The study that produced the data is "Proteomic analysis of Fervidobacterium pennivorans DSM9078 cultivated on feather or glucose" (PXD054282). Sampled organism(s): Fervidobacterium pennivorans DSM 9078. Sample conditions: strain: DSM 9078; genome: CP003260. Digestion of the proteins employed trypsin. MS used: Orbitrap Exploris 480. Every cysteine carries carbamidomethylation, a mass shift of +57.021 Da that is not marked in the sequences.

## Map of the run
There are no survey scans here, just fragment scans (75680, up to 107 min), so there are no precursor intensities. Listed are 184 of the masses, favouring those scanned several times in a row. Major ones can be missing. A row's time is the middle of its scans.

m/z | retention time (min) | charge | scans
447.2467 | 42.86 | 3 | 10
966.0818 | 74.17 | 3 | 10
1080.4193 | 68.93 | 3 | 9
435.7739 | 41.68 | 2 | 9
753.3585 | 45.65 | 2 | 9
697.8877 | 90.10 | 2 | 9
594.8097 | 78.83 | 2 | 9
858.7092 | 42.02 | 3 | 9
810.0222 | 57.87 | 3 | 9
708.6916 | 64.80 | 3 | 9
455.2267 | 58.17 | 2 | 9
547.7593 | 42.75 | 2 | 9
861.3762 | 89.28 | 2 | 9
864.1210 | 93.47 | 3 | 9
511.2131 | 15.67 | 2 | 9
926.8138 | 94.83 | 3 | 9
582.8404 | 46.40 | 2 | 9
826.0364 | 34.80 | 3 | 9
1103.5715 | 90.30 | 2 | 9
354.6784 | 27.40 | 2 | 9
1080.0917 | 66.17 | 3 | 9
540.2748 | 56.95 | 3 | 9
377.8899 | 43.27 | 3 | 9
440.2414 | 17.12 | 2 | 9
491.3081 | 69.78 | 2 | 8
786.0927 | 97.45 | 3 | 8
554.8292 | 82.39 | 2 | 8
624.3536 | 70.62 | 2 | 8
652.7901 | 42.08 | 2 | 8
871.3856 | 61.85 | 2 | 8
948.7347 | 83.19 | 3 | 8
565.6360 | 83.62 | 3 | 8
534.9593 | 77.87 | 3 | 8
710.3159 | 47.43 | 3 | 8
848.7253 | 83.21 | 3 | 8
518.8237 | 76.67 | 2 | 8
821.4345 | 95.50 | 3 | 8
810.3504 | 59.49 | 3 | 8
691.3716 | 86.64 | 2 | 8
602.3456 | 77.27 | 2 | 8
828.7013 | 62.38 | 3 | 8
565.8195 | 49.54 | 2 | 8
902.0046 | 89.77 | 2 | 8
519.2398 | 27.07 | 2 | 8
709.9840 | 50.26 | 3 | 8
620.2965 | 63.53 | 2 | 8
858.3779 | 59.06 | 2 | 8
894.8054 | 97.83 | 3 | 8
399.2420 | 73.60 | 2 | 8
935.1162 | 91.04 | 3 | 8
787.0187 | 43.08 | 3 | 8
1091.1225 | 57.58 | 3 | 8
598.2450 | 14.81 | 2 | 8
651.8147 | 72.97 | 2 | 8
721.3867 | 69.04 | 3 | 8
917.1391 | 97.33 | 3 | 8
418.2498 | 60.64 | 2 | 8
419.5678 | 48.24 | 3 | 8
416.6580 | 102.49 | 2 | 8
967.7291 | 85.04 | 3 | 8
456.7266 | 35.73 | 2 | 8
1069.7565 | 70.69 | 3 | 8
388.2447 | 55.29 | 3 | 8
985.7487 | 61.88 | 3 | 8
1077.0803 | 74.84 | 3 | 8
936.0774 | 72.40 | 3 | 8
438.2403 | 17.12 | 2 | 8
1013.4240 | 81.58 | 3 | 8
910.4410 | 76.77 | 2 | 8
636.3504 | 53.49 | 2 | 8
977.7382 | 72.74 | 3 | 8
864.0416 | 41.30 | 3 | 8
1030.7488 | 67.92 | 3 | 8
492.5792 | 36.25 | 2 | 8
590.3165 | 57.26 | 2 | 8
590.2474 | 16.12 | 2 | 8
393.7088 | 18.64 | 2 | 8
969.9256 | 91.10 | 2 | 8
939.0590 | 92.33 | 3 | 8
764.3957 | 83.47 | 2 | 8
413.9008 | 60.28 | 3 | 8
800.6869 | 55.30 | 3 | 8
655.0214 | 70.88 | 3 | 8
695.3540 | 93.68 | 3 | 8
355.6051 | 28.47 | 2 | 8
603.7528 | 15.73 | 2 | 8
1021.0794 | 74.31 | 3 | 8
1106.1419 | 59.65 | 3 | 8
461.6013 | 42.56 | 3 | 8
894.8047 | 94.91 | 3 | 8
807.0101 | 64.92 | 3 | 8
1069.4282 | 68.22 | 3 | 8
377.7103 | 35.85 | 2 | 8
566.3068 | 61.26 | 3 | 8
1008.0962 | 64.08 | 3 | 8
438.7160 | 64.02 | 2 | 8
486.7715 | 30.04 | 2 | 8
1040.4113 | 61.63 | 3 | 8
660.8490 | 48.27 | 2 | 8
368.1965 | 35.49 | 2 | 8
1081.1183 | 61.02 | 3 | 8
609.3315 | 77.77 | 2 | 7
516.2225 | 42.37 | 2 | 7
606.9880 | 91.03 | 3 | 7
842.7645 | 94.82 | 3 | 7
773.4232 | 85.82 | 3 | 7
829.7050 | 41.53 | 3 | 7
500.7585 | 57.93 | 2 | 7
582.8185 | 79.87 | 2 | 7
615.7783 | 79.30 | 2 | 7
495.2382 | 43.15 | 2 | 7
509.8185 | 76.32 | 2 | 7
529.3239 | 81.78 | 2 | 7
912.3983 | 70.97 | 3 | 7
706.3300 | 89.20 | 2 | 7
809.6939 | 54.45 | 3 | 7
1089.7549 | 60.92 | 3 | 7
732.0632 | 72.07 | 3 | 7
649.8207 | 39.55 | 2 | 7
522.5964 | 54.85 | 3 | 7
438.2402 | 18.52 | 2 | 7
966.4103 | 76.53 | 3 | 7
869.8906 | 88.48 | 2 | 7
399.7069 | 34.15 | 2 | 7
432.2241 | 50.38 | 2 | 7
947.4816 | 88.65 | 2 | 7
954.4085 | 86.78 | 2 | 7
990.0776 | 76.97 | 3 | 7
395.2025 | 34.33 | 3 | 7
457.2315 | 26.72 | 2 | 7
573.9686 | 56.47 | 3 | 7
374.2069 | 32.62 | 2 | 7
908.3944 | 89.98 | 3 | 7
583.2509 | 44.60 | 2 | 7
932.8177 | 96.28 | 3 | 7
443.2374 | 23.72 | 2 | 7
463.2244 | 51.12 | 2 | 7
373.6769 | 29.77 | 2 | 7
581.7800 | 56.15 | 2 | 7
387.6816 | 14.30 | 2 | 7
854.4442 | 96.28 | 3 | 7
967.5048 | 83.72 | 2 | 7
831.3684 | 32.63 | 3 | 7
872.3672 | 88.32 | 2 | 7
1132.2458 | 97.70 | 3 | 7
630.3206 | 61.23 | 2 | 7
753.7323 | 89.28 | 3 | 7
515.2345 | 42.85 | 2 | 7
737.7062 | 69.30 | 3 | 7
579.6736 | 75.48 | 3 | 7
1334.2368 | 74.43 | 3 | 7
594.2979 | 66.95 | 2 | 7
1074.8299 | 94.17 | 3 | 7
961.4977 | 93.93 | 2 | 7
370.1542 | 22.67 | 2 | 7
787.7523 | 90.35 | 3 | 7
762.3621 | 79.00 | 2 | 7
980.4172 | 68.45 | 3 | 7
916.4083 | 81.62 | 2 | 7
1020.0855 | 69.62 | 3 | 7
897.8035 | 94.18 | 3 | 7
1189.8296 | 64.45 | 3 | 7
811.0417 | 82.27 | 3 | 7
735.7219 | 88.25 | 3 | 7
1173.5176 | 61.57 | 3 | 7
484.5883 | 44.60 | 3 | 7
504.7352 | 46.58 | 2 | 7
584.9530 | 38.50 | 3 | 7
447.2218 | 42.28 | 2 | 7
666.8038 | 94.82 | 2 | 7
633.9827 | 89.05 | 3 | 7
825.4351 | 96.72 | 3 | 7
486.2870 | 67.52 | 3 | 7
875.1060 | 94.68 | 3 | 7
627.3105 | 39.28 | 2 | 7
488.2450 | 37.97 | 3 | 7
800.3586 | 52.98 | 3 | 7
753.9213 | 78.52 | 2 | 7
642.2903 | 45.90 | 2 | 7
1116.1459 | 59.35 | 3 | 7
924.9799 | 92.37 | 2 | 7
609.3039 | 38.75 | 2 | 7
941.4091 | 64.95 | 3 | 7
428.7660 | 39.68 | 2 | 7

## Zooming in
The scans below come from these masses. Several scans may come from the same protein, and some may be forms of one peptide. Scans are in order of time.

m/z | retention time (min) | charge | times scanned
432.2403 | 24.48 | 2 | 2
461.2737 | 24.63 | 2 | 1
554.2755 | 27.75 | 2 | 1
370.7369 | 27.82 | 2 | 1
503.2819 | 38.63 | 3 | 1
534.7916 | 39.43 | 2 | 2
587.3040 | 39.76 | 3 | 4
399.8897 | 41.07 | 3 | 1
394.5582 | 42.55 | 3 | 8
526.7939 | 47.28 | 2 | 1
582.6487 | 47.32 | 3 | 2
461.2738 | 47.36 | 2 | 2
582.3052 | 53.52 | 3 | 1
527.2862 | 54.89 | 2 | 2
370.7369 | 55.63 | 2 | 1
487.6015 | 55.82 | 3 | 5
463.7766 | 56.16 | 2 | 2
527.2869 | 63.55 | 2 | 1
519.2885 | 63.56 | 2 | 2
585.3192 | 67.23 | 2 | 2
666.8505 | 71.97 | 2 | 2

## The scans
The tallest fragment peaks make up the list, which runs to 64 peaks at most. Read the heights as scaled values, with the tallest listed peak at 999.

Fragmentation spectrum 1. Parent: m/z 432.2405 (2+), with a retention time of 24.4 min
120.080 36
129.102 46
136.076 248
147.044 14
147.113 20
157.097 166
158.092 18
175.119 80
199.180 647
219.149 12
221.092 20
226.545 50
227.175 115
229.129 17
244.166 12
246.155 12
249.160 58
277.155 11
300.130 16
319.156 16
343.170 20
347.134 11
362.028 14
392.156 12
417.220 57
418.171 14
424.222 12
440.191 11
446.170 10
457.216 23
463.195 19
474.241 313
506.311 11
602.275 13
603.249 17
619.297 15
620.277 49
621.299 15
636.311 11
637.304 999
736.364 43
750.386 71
Ions assigned: imm(Y) = 136.076 | y1-NH3 = 158.092 | y1 = 175.119 | a2 = 199.180 | int YG = 221.092 | b2 = 227.175 | y2-NH3 = 229.129 | y2 = 246.155 | int IY-CO = 249.160 | int IY = 277.155 | int GGNA = 300.130 | y6 2+ = 319.156 | y3-NH3 = 343.170 | int YGGN = 392.156 | y4 = 417.220 | y5-NH3 = 457.216 | y5 = 474.241 | y6-NH3 = 620.277 | y6 = 637.304 | y7 = 750.386
Ranking:
  LIYGGNAR, 99%

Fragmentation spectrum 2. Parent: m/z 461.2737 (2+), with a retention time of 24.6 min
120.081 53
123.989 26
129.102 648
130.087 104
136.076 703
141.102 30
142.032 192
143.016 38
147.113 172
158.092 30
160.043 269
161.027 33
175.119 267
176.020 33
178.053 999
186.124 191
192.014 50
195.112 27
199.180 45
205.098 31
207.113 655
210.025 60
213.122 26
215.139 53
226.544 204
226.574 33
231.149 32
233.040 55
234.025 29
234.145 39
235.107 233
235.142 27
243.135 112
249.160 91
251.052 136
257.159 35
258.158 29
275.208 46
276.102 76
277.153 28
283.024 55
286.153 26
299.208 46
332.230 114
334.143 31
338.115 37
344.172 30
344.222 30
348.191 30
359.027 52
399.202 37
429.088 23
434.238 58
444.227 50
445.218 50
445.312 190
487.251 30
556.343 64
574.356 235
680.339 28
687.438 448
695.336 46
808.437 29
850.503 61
Ions assigned: y1-H2O = 129.102 | y1-NH3 = 130.087 | imm(Y) = 136.076 | y1 = 147.113 | a2 = 207.113 | b2 = 235.107 | y2 = 275.208 | int IGK = 299.208 | y3 = 332.230 | y6 2+ = 344.222 | b3 = 348.191 | y4 = 445.312 | y5-H2O = 556.343 | y5 = 574.356 | y6 = 687.438 | y7 = 850.503
Ranking:
  AYIEIGKK, 99%

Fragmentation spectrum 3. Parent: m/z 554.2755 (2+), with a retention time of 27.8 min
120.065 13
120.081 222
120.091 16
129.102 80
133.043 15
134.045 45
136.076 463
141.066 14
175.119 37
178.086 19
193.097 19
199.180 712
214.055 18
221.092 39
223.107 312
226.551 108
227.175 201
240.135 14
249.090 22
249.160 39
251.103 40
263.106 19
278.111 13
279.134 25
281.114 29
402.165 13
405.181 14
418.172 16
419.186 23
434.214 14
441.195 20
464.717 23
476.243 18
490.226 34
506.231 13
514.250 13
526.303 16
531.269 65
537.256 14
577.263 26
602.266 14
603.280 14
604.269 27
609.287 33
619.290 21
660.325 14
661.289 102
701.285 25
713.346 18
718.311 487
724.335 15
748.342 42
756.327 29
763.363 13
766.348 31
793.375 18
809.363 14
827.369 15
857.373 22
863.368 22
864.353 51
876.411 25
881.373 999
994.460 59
Compared with scan 1, the neutral mass is about 244.07 Da heavier. Shared peaks include scan 1's b2. Shifted by that mass: scan 1's y1 to 419.186 (y3 here), y2 to 490.226 (y4 here), y4 to 661.289 (y6 here), y5 to 718.311 (y7 here), y6 to 881.373 (y8 here).
Ions assigned: y1 = 134.045 | imm(Y) = 136.076 | int YG-CO = 193.097 | a2 = 199.180 | int YG = 221.092 | b2 = 227.175 | int YGG = 278.111 | y3-NH3 = 402.165 | y3 = 419.186 | y8 2+ = 441.195 | y4 = 490.226 | y5 = 604.269 | y6 = 661.289 | y7-NH3 = 701.285 | y7 = 718.311 | y8-H2O = 863.368 | y8-NH3 = 864.353 | y8 = 881.373 | y9 = 994.460
Ranking:
  LIYGGNARED, 99%

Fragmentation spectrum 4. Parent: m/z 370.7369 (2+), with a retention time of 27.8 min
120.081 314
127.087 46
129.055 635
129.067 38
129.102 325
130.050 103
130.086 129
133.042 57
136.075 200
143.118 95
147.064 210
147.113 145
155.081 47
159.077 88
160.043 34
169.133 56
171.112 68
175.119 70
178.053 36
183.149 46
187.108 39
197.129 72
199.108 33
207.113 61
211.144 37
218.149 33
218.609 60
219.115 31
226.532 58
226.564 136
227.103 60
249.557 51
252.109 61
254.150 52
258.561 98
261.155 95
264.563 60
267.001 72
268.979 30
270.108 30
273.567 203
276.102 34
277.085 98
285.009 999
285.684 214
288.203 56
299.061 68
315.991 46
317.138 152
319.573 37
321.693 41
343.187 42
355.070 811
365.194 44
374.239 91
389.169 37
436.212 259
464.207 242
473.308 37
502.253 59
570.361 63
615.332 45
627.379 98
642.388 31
Ions assigned: y1-H2O = 129.102 | y1-NH3 = 130.086 | a2 = 143.118 | y1 = 147.113 | b2 = 171.112 | y2 = 261.155 | y5 2+ = 285.684 | y3 = 374.239 | y4 = 473.308 | y5 = 570.361 | y6 = 627.379
Ranking:
  LGPVINK, 90%

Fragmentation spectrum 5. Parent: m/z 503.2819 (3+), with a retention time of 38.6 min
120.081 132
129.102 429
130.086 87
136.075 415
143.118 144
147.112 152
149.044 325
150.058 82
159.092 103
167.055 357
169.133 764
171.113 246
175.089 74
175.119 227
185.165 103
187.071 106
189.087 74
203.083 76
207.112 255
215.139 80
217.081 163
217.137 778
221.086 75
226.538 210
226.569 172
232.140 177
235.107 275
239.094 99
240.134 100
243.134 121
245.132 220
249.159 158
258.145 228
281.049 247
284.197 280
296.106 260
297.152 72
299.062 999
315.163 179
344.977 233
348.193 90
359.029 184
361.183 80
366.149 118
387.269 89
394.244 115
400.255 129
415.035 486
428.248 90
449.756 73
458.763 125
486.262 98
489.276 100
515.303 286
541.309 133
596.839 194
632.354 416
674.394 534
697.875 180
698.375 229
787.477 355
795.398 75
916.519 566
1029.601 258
Ions assigned: imm(Y) = 136.075 | y1 = 175.119 | a2 = 217.137 | y2 = 232.140 | b2 = 245.132 | int KEG = 315.163 | int AYI = 348.193 | y3 = 361.183 | int MAY = 366.149 | y7 2+ = 394.244 | int EIGK = 428.248 | y8-H2O 2+ = 449.756 | y8 2+ = 458.763 | y4 = 489.276 | y9 2+ = 515.303 | y10 2+ = 596.839 | y11 2+ = 632.354 | y6 = 674.394 | y12 2+ = 697.875 | y12 2+ isotope = 698.375 | y7 = 787.477 | y8 = 916.519 | y9 = 1029.601
Ranking:
  IMAYIEIGKKEGR, 99%

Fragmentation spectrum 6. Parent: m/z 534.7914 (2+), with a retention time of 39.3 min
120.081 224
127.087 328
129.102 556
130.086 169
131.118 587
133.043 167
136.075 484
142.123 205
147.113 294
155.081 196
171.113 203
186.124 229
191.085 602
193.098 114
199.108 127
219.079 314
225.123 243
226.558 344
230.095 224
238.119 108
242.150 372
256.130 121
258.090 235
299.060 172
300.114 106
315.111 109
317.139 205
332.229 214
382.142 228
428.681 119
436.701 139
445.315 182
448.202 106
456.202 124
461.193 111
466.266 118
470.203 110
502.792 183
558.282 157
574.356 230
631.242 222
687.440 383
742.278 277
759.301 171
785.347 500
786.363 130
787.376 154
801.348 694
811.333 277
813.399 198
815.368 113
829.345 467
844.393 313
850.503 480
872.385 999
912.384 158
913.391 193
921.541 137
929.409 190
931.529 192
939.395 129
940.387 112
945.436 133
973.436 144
Relative to scan 2, this peptide measures about 147.04 Da heavier. The peaks in common include scan 2's y1, y3, y4, y5, y6 and y7. Moved by the same mass: that scan's b2 to 382.142 (b3 here).
Ions assigned: y1-H2O = 129.102 | y1-NH3 = 130.086 | imm(Y) = 136.075 | y1 = 147.113 | b2-CH4SO = 155.081 | a2 = 191.085 | b2 = 219.079 | y3 = 332.229 | b3 = 382.142 | y4 = 445.315 | parent-CH4SO 2+ = 502.792 | y5 = 574.356 | y6 = 687.440 | y7 = 850.503 | y8 = 921.541
Ranking:
  M[+15.9949]AYIEIGKK, 99%

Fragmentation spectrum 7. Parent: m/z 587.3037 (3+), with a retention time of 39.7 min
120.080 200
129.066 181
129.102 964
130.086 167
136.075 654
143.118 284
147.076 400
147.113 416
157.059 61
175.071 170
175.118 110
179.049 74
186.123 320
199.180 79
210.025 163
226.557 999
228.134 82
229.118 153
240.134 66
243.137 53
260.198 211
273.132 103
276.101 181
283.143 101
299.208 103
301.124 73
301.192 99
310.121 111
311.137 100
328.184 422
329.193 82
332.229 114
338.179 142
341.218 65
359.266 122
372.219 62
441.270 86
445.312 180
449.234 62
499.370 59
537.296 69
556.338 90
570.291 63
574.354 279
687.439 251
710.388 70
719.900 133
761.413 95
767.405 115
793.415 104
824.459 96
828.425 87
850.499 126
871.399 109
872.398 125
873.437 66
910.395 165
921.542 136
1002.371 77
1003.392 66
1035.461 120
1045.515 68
Against scan 6, the neutral mass is about 691.32 Da heavier. Shared peaks include that scan's y1, y3, y4, y5, y6, y7 and y8. Shifted by that mass: that scan's b2 to 910.395 (b8 here).
Ions assigned: y1-H2O = 129.102 | y1-NH3 = 130.086 | imm(Y) = 136.075 | a2 = 147.076 | y1 = 147.113 | b2-H2O = 157.059 | b2 = 175.071 | int IGK = 299.208 | y3 = 332.229 | y4 = 445.312 | y5-H2O = 556.338 | y5 = 574.354 | y6 = 687.439 | y12 2+ = 719.900 | y13-CH4SO 2+ = 761.413 | y13 2+ = 793.415 | y14-NH3 2+ = 828.425 | y7 = 850.499 | b8 = 910.395 | y8 = 921.542
Ranking:
  SSM[+15.9949]EKIM[+15.9949]AYIEIGKK, 99%

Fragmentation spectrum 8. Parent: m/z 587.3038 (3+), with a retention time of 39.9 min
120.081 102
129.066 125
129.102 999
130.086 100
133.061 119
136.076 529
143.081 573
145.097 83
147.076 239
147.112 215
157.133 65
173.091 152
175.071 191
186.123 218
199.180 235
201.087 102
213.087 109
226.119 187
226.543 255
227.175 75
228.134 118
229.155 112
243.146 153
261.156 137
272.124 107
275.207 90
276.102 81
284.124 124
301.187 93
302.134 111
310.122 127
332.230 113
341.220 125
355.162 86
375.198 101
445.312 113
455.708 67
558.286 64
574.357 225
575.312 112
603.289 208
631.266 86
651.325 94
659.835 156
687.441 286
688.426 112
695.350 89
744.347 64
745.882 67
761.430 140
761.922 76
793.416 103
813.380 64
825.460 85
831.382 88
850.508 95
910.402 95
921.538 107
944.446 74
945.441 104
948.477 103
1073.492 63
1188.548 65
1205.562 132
The same precursor as scan 7 and at about the same time. Recurring here: scan 7's y1, y3, y4, y5, y6, y7, y8 and y13 2+.
Ions assigned: y1-H2O = 129.102 | y1-NH3 = 130.086 | imm(Y) = 136.076 | a2 = 147.076 | y1 = 147.112 | b2 = 175.071 | y2 = 275.207 | y3 = 332.230 | y4 = 445.312 | b8 2+ = 455.708 | y5 = 574.357 | y6 = 687.441 | y13 2+ = 793.416 | y7 = 850.508 | b8 = 910.402 | y8 = 921.538
Ranking:
  SSM[+15.9949]EKIM[+15.9949]AYIEIGKK, 99%

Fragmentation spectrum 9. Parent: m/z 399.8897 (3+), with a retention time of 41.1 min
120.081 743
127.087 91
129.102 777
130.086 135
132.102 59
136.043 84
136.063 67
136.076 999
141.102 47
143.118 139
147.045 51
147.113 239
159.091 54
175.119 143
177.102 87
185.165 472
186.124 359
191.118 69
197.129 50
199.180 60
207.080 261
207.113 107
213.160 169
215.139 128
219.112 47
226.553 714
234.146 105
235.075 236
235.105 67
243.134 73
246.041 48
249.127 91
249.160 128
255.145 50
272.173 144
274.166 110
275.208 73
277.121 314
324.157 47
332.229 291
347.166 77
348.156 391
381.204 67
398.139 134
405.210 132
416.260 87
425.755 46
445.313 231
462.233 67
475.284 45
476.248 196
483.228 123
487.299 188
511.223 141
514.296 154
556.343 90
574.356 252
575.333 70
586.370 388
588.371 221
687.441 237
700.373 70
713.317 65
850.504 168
Relative to scan 2, this peptide measures about 276.11 Da heavier. Shared peaks include scan 2's y1, y2, y3, y4, y5, y6 and y7. Shifted by that mass: scan 2's b2 to 511.223 (b4 here).
Ions assigned: y1-H2O = 129.102 | y1-NH3 = 130.086 | imm(Y) = 136.076 | y1 = 147.113 | a2 = 249.127 | y2 = 275.208 | b2 = 277.121 | y3 = 332.229 | b3 = 348.156 | int M[+31.9898]AY = 398.139 | y7 2+ = 425.755 | y4 = 445.313 | a4 = 483.228 | b4 = 511.223 | y5-H2O = 556.343 | y5 = 574.356 | y6 = 687.441 | y7 = 850.504
Ranking:
  IM[+31.9898]AYIEIGKK, 85%

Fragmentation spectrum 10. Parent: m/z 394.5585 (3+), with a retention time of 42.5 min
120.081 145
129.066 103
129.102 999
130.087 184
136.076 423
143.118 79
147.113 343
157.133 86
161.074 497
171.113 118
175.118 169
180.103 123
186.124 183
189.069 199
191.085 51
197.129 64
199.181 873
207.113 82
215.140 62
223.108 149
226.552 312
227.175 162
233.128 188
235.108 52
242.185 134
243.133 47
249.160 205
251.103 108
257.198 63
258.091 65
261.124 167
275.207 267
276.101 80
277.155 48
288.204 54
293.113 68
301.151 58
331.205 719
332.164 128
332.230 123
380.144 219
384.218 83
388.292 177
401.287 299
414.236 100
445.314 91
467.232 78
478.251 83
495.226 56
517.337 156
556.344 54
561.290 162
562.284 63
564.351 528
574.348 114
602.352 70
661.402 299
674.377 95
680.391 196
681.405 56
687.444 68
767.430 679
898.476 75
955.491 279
Relative to scan 6, this peptide measures about 113.09 Da heavier. The peaks in common include scan 6's y1, y3, y4 and y6. Moved by the same mass: scan 6's b2 to 332.164 (b3 here), b3 to 495.226 (b4 here).
Ions assigned: y1-H2O = 129.102 | y1-NH3 = 130.087 | imm(Y) = 136.076 | y1 = 147.113 | b2-CH4SO = 197.129 | a2 = 233.128 | y2-H2O = 257.198 | b2 = 261.124 | y2 = 275.207 | b3 = 332.164 | y3 = 332.230 | y4 = 445.314 | a4 = 467.232 | b4 = 495.226 | y5-H2O = 556.344 | y6 = 687.444
Ranking:
  IM[+15.9949]AYIEIGKK, 99%

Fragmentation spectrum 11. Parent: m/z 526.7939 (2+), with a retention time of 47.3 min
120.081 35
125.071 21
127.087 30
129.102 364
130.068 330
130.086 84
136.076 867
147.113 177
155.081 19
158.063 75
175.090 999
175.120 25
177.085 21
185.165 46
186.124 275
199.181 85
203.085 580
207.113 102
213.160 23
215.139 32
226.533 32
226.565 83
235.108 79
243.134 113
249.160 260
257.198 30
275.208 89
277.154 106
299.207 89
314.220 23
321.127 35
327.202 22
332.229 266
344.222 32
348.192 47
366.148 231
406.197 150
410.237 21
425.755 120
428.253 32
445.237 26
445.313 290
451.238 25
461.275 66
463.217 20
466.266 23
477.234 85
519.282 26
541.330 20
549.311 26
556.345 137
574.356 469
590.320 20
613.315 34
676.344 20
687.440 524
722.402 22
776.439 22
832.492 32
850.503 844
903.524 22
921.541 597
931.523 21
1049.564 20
Against scan 6, the neutral mass is about 15.99 Da lighter. The peaks in common include that scan's y1, y3, y4, y5, y6, y7 and y8. Moved by the same mass: scan 6's b2 to 203.085, b3 to 366.148.
Ions assigned: y1-H2O = 129.102 | y1-NH3 = 130.086 | imm(Y) = 136.076 | y1 = 147.113 | a2 = 175.090 | int GK = 186.124 | b2 = 203.085 | int AY-CO = 207.113 | int IE-CO = 215.139 | int AY = 235.108 | int IE = 243.134 | int YI-CO = 249.160 | y2-H2O = 257.198 | y2 = 275.208 | int YI = 277.154 | int IGK = 299.207 | y3-H2O = 314.220 | y3 = 332.229 | y6 2+ = 344.222 | int AYI = 348.192 | b3 = 366.148 | int YIE = 406.197 | y7 2+ = 425.755 | int EIGK = 428.253 | y4 = 445.313 | y8 2+ = 461.275 | int AYIE = 477.234 | int YIEI = 519.282 | y5-H2O = 556.345 | y5 = 574.356 | y6 = 687.440 | y7-H2O = 832.492 | y7 = 850.503 | y8-H2O = 903.524 | y8 = 921.541
Ranking:
  MAYIEIGKK, 99%

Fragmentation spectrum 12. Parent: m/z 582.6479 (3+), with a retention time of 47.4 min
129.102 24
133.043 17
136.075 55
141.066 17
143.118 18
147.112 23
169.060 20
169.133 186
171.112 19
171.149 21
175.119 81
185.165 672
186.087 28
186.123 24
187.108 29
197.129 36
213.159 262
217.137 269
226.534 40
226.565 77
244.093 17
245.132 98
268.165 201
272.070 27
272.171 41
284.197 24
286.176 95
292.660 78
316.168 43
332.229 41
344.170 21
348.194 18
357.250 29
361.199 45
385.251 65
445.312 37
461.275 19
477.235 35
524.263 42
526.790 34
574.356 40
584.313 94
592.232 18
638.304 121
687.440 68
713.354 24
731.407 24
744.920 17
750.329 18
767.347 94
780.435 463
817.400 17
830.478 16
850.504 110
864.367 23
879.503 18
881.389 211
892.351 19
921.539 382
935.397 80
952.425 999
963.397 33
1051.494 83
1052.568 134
Ions assigned: y1-H2O = 129.102 | imm(Y) = 136.075 | y1 = 147.112 | y3 = 332.229 | y4 = 445.312 | y8 2+ = 461.275 | y9 2+ = 526.790 | y5 = 574.356 | y6 = 687.440 | y7 = 850.504 | y8 = 921.539
Ranking:
  SSM[+15.9949]EKIMAYIEIGKK isolated at M+2, 90%

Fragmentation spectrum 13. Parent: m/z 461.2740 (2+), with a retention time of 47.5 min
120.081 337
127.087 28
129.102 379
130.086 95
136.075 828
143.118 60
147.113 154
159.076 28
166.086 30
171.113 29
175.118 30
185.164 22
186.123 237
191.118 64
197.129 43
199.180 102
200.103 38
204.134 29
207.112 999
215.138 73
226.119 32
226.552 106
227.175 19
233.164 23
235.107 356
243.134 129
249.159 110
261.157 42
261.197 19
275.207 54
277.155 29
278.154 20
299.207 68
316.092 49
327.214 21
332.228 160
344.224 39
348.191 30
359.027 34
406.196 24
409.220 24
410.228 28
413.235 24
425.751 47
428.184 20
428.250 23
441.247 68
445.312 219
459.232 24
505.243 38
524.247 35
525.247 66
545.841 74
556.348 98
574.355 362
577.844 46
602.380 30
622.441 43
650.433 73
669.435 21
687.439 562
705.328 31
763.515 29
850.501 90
Same precursor as scan 2, but 23 min later. Recurring here: that scan's y1, y2, y3, y4, y5, y6, y6 2+ and y7.
Ions assigned: y1-H2O = 129.102 | y1-NH3 = 130.086 | imm(Y) = 136.075 | int IG-CO = 143.118 | y1 = 147.113 | int IG = 171.113 | int GK = 186.123 | a2 = 207.112 | int IE-CO = 215.138 | b2 = 235.107 | int IE = 243.134 | int YI-CO = 249.159 | y2 = 275.207 | int YI = 277.155 | int IGK = 299.207 | y3 = 332.228 | y6 2+ = 344.224 | b3 = 348.191 | int YIE = 406.196 | int IEIG = 413.235 | y7 2+ = 425.751 | int EIGK = 428.250 | y4 = 445.312 | y5-H2O = 556.348 | y5 = 574.355 | y6 = 687.439 | y7 = 850.501
Ranking:
  AYIEIGKK, 99%

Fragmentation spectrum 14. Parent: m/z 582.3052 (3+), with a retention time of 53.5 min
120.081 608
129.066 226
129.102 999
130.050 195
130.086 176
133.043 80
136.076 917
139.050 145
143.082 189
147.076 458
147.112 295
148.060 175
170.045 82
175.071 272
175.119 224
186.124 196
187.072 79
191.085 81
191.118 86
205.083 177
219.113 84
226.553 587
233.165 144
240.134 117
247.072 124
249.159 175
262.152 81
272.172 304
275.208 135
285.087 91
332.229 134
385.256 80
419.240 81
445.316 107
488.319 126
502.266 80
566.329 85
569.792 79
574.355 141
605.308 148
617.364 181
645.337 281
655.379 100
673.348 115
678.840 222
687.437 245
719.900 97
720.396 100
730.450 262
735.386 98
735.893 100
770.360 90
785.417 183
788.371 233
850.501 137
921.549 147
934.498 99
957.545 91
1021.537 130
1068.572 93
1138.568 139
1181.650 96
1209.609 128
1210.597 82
Ions assigned: y1-H2O = 129.102 | y1-NH3 = 130.086 | imm(Y) = 136.076 | a2 = 147.076 | y1 = 147.112 | b2 = 175.071 | y2 = 275.208 | y3 = 332.229 | y4 = 445.316 | int MEKI = 502.266 | y5 = 574.355 | y11 2+ = 655.379 | y6 = 687.437 | y12 2+ = 719.900 | y12 2+ isotope = 720.396 | y13 2+ = 785.417 | y7 = 850.501 | y9 = 1068.572 | y10 = 1181.650
Ranking:
  SSMEKIM[+15.9949]AYIEIGKK isolated at M+1, 99%

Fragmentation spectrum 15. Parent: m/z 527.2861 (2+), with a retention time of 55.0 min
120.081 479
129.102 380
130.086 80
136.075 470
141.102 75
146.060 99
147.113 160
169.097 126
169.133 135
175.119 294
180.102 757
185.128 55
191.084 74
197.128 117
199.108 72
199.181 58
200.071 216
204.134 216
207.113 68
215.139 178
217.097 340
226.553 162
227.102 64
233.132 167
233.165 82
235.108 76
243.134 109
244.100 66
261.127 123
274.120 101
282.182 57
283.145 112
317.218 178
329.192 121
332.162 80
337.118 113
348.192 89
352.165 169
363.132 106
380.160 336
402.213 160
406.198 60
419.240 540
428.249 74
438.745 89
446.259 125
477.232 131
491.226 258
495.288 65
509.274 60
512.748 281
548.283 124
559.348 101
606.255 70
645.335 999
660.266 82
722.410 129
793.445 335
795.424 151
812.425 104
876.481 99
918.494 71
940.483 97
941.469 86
Compared with scan 10, this peptide measures about 128.10 Da lighter. The peaks in common include scan 10's b2, b3 and y1. Moved by the same mass: that scan's y3 to 204.134 (y2 here), y4 to 317.218 (y3 here), y6 to 559.348 (y5 here).
Ions assigned: y1-H2O = 129.102 | y1-NH3 = 130.086 | imm(Y) = 136.075 | y1 = 147.113 | b2-CH4SO = 197.128 | y2 = 204.134 | a2 = 233.132 | b2 = 261.127 | y3 = 317.218 | b3 = 332.162 | int AYI = 348.192 | int YIE = 406.198 | y4-H2O = 428.249 | y4 = 446.259 | int AYIE = 477.232 | parent-CH4SO 2+ = 495.288 | y5 = 559.348 | y6 = 722.410 | y7 = 793.445 | y8-CH4SO = 876.481 | y8 = 940.483
Ranking:
  IM[+15.9949]AYIEIGK, 99%

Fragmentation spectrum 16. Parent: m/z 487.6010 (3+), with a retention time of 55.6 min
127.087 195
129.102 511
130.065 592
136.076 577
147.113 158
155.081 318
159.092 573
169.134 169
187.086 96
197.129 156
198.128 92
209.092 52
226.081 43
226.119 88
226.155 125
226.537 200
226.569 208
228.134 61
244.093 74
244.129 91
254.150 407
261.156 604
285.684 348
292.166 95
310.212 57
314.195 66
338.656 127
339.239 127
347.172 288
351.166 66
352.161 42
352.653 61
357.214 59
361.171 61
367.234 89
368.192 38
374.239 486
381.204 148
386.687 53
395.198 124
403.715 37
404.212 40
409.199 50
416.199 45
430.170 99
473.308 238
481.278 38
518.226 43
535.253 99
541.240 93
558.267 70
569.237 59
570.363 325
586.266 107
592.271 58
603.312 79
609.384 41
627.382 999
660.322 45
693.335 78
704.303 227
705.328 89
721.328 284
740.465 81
Against scan 4, this peptide measures about 720.32 Da heavier. Recurring here: that scan's y1, y2, y3, y4, y5, y5 2+ and y6.
Ions assigned: int GP-CO = 127.087 | y1-H2O = 129.102 | imm(Y) = 136.076 | y1 = 147.113 | int GP = 155.081 | imm(W) = 159.092 | int PV-CO = 169.134 | int PV = 197.129 | int EN-H2O = 226.081 | int IN = 228.134 | int EN = 244.093 | y2-NH3 = 244.129 | int GPV = 254.150 | y2 = 261.156 | y5 2+ = 285.684 | b2 = 292.166 | int PVI = 310.212 | y6 2+ = 314.195 | b5-H2O 2+ = 352.161 | b5-NH3 2+ = 352.653 | y3-NH3 = 357.214 | b5 2+ = 361.171 | int LGPV = 367.234 | y3 = 374.239 | b6-NH3 2+ = 409.199 | int ENW = 430.170 | y4 = 473.308 | b4-NH3 = 518.226 | b4 = 535.253 | int KENW = 558.267 | y5 = 570.363 | y6 = 627.382 | a5 = 693.335 | b5-NH3 = 704.303 | b5 = 721.328 | y7 = 740.465
Ranking:
  YKENWLGPVINK, 99%

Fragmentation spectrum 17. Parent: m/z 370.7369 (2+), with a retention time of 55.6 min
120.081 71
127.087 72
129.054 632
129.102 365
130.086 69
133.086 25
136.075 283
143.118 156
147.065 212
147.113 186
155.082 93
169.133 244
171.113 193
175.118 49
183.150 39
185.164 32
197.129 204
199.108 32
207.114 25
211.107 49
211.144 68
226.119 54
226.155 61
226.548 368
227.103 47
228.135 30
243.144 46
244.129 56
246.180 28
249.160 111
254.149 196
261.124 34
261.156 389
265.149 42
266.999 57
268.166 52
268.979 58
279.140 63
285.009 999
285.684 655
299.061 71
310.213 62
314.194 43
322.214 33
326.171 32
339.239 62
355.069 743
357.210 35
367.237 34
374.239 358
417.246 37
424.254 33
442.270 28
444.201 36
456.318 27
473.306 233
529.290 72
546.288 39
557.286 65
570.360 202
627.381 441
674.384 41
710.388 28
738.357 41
The same precursor as scan 4, but 28 min later. Shared peaks include scan 4's b2, y1, y2, y3, y4, y5, y5 2+ and y6.
Ions assigned: y1-H2O = 129.102 | y1-NH3 = 130.086 | a2 = 143.118 | y1 = 147.113 | b2 = 171.113 | y2-H2O = 243.144 | y2-NH3 = 244.129 | int GPV = 254.149 | y2 = 261.156 | b3 = 268.166 | y5 2+ = 285.684 | int PVI = 310.213 | y6 2+ = 314.194 | a4 = 339.239 | y3-NH3 = 357.210 | b4 = 367.237 | y3 = 374.239 | int PVIN = 424.254 | y4 = 473.306 | y5 = 570.360 | y6 = 627.381
Ranking:
  LGPVINK, 99%

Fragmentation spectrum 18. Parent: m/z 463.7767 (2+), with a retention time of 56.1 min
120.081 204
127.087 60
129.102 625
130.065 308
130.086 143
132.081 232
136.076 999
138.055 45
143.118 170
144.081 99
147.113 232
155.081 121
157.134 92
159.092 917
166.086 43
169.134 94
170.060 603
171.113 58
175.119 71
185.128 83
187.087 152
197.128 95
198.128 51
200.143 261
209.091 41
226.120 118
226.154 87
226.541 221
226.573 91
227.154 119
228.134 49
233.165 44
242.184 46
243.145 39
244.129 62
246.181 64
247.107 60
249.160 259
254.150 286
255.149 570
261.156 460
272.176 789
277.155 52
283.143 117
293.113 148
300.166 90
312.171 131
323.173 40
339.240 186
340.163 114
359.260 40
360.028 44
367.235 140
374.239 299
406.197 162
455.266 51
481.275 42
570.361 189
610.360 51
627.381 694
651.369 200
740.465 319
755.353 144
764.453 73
Against scan 4, this peptide measures about 186.08 Da heavier. Shared peaks include that scan's y1, y2, y3, y5 and y6.
Ions assigned: y1-H2O = 129.102 | y1-NH3 = 130.086 | y1 = 147.113 | imm(W) = 159.092 | y2-H2O = 243.145 | y2-NH3 = 244.129 | int GPV = 254.150 | y2 = 261.156 | a2 = 272.176 | int LGPV = 367.235 | y3 = 374.239 | parent-NH3 2+ = 455.266 | y5 = 570.361 | y6-NH3 = 610.360 | y6 = 627.381 | y7 = 740.465
Ranking:
  WLGPVINK, 99%

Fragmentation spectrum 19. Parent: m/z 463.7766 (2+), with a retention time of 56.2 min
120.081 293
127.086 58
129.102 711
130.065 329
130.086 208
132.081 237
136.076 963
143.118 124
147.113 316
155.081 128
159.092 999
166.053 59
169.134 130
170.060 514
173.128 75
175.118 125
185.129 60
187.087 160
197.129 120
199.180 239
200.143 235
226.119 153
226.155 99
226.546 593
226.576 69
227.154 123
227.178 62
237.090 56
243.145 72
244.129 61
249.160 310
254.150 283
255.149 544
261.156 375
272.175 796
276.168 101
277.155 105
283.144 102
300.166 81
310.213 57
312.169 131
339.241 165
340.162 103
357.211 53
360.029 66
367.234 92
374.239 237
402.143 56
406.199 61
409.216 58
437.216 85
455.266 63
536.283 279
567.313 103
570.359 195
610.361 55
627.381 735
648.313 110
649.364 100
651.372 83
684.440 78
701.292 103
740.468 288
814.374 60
Same precursor as scan 18 and at about the same time. Recurring here: scan 18's y1, y2, y3, y5, y6 and y7.
Ions assigned: y1-H2O = 129.102 | y1-NH3 = 130.086 | y1 = 147.113 | imm(W) = 159.092 | y2-H2O = 243.145 | y2-NH3 = 244.129 | int GPV = 254.150 | y2 = 261.156 | a2 = 272.175 | b2 = 300.166 | int PVI = 310.213 | y3-NH3 = 357.211 | int LGPV = 367.234 | y3 = 374.239 | parent-NH3 2+ = 455.266 | y5 = 570.359 | y6-NH3 = 610.361 | y6 = 627.381 | y7 = 740.468
Ranking:
  WLGPVINK, 99%

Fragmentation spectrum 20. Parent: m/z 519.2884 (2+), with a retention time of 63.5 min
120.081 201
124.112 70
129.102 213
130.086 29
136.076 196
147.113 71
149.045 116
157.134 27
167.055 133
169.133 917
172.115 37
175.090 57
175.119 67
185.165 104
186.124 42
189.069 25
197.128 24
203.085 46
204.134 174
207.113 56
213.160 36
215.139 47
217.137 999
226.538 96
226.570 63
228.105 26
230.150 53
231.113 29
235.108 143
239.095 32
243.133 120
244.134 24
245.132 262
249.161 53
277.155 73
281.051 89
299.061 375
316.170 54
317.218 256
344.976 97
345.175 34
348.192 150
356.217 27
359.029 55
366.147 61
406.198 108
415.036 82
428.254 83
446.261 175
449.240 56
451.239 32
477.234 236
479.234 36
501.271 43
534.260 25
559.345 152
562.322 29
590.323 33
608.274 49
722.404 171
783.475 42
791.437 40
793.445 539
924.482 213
Against scan 15, the neutral mass is about 16.00 Da lighter. Shared peaks include scan 15's y1, y2, y3, y4, y5, y6 and y7. Shifted by that mass: that scan's b2 to 245.132, b3 to 316.170, y8 to 924.482.
Ions assigned: y1-H2O = 129.102 | y1-NH3 = 130.086 | imm(Y) = 136.076 | y1 = 147.113 | int MA-CO = 175.090 | y2-H2O = 186.124 | int MA = 203.085 | y2 = 204.134 | int AY-CO = 207.113 | int IE-CO = 215.139 | a2 = 217.137 | int AY = 235.108 | int IE = 243.133 | b2 = 245.132 | int YI-CO = 249.161 | int YI = 277.155 | b3 = 316.170 | y3 = 317.218 | int AYI = 348.192 | int IEI = 356.217 | int MAY = 366.147 | int YIE = 406.198 | y4-H2O = 428.254 | y4 = 446.261 | a4 = 451.239 | int AYIE = 477.234 | b4 = 479.234 | y5 = 559.345 | y6 = 722.404 | y7 = 793.445 | y8 = 924.482
Ranking:
  IMAYIEIGK, 99%

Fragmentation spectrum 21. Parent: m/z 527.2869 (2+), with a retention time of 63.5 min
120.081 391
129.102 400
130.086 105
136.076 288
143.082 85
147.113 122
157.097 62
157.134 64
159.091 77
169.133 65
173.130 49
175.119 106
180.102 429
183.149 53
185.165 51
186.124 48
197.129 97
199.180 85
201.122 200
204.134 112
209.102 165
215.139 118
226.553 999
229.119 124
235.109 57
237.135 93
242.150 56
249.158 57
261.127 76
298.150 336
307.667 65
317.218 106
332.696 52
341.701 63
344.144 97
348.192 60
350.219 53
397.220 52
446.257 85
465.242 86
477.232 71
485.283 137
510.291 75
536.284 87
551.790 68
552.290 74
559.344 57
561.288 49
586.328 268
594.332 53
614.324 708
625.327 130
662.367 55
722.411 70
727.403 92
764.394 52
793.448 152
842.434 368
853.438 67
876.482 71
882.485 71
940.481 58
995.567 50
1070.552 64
Same precursor as scan 15, but 9 min later. Recurring here: that scan's y1, y2, y3, y4, y5, y6, y7 and y8.
Ions assigned: y1-H2O = 129.102 | y1-NH3 = 130.086 | imm(Y) = 136.076 | y1 = 147.113 | y2-H2O = 186.124 | b2-CH4SO = 197.129 | y2 = 204.134 | b2 = 261.127 | y3 = 317.218 | y7 2+ = 397.220 | y4 = 446.257 | y5 = 559.344 | y6 = 722.411 | y7 = 793.448 | y8-CH4SO = 876.482 | y8 = 940.481
Ranking:
  IM[+15.9949]AYIEIGK, 90%

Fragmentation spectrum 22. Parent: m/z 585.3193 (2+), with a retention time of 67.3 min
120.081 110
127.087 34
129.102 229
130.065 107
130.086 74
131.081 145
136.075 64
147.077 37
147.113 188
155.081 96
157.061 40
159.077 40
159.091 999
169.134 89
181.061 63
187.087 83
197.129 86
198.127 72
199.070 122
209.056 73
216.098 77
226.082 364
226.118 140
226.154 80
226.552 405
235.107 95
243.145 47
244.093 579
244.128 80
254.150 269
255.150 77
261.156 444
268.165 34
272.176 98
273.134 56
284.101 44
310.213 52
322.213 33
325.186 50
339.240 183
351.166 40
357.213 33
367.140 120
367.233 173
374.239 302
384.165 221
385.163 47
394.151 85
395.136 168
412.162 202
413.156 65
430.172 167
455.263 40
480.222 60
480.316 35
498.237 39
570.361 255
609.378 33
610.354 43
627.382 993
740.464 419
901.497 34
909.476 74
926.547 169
Relative to scan 18, the neutral mass is about 243.09 Da heavier. Recurring here: scan 18's y1, y2, y3, y5, y6 and y7.
Ions assigned: int GP-CO = 127.087 | y1-H2O = 129.102 | y1-NH3 = 130.086 | y1 = 147.113 | int GP = 155.081 | imm(W) = 159.091 | int PV-CO = 169.134 | int PV = 197.129 | a2 = 216.098 | b2-H2O = 226.082 | y2-H2O = 243.145 | b2 = 244.093 | y2-NH3 = 244.128 | int GPV = 254.150 | y2 = 261.156 | int LGP = 268.165 | int PVI = 310.213 | y3-NH3 = 357.213 | int LGPV = 367.233 | y3 = 374.239 | b3-H2O = 412.162 | b3 = 430.172 | y8-NH3 2+ = 455.263 | y5 = 570.361 | y6-NH3 = 610.354 | y6 = 627.382 | y7 = 740.464 | b8 = 909.476 | y8 = 926.547
Ranking:
  ENWLGPVINK, 99%

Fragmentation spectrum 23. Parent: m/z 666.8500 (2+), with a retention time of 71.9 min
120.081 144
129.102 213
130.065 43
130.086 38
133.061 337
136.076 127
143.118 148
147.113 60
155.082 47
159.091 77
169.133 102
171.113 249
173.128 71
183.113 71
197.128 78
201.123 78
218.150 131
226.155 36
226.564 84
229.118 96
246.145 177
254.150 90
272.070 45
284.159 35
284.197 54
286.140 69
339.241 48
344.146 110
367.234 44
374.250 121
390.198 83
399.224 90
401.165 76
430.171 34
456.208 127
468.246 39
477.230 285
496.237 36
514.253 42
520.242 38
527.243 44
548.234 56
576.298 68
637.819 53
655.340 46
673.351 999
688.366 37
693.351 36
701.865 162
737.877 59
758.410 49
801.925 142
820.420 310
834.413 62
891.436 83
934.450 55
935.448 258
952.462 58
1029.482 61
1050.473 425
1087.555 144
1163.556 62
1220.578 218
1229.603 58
Ions assigned: imm(F) = 120.081 | y1-H2O = 129.102 | y1-NH3 = 130.086 | a2 = 143.118 | y1 = 147.113 | int PV-CO = 169.133 | b2 = 171.113 | int PV = 197.128 | y2-NH3 = 201.123 | y2 = 218.150 | int PVS = 284.159 | b3 = 284.197 | y4 = 390.198 | int PVSGD = 456.208 | y5 = 477.230 | b5-NH3 = 496.237 | int PVSGDA = 527.243 | y6 = 576.298 | y7-H2O = 655.340 | y7 = 673.351 | y8 = 820.420 | y9 = 935.448
Ranking:
  LGLNDFPVSGDAK, 90%

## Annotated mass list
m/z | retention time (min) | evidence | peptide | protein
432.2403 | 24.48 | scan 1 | LIYGGNAR | L-glutamate gamma-semialdehyde dehydrogenase (H9UEV0)
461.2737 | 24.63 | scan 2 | AYIEIGKK | L-glutamate gamma-semialdehyde dehydrogenase (H9UEV0)
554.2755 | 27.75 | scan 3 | LIYGGNARED | L-glutamate gamma-semialdehyde dehydrogenase (H9UEV0)
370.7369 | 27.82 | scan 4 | LGPVINK | L-glutamate gamma-semialdehyde dehydrogenase (H9UEV0)
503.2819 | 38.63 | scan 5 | IMAYIEIGKKEGR | L-glutamate gamma-semialdehyde dehydrogenase (H9UEV0)
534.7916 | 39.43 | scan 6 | M[+15.9949]AYIEIGKK | L-glutamate gamma-semialdehyde dehydrogenase (H9UEV0)
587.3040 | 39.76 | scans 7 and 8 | SSM[+15.9949]EKIM[+15.9949]AYIEIGKK | L-glutamate gamma-semialdehyde dehydrogenase (H9UEV0)
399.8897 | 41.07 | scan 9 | IM[+31.9898]AYIEIGKK | L-glutamate gamma-semialdehyde dehydrogenase (H9UEV0)
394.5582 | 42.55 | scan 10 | IM[+15.9949]AYIEIGKK | L-glutamate gamma-semialdehyde dehydrogenase (H9UEV0)
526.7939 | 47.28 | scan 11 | MAYIEIGKK | L-glutamate gamma-semialdehyde dehydrogenase (H9UEV0)
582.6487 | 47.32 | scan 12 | SSM[+15.9949]EKIMAYIEIGKK isolated at M+2 | L-glutamate gamma-semialdehyde dehydrogenase (H9UEV0)
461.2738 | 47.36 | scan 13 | AYIEIGKK | L-glutamate gamma-semialdehyde dehydrogenase (H9UEV0)
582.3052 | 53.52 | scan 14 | SSMEKIM[+15.9949]AYIEIGKK isolated at M+1 | L-glutamate gamma-semialdehyde dehydrogenase (H9UEV0)
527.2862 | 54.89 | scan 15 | IM[+15.9949]AYIEIGK | L-glutamate gamma-semialdehyde dehydrogenase (H9UEV0)
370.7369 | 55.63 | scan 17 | LGPVINK | L-glutamate gamma-semialdehyde dehydrogenase (H9UEV0)
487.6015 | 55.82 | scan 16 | YKENWLGPVINK | L-glutamate gamma-semialdehyde dehydrogenase (H9UEV0)
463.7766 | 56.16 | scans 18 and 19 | WLGPVINK | L-glutamate gamma-semialdehyde dehydrogenase (H9UEV0)
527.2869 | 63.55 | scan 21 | IM[+15.9949]AYIEIGK | L-glutamate gamma-semialdehyde dehydrogenase (H9UEV0)
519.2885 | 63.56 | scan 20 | IMAYIEIGK | L-glutamate gamma-semialdehyde dehydrogenase (H9UEV0)
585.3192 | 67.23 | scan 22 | ENWLGPVINK | L-glutamate gamma-semialdehyde dehydrogenase (H9UEV0)
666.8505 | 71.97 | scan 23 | LGLNDFPVSGDAK | -

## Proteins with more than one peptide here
- Scans 1, 2, 3, 4, 5, 6, 7, 8, 9, 10, 11, 12, 13, 14, 15, 16, 17, 18, 19, 20, 21 and 22: 12 peptides of L-glutamate gamma-semialdehyde dehydrogenase (Ferpe_1995, H9UEV0). These scans cover residues 362-401 of its 524 residues.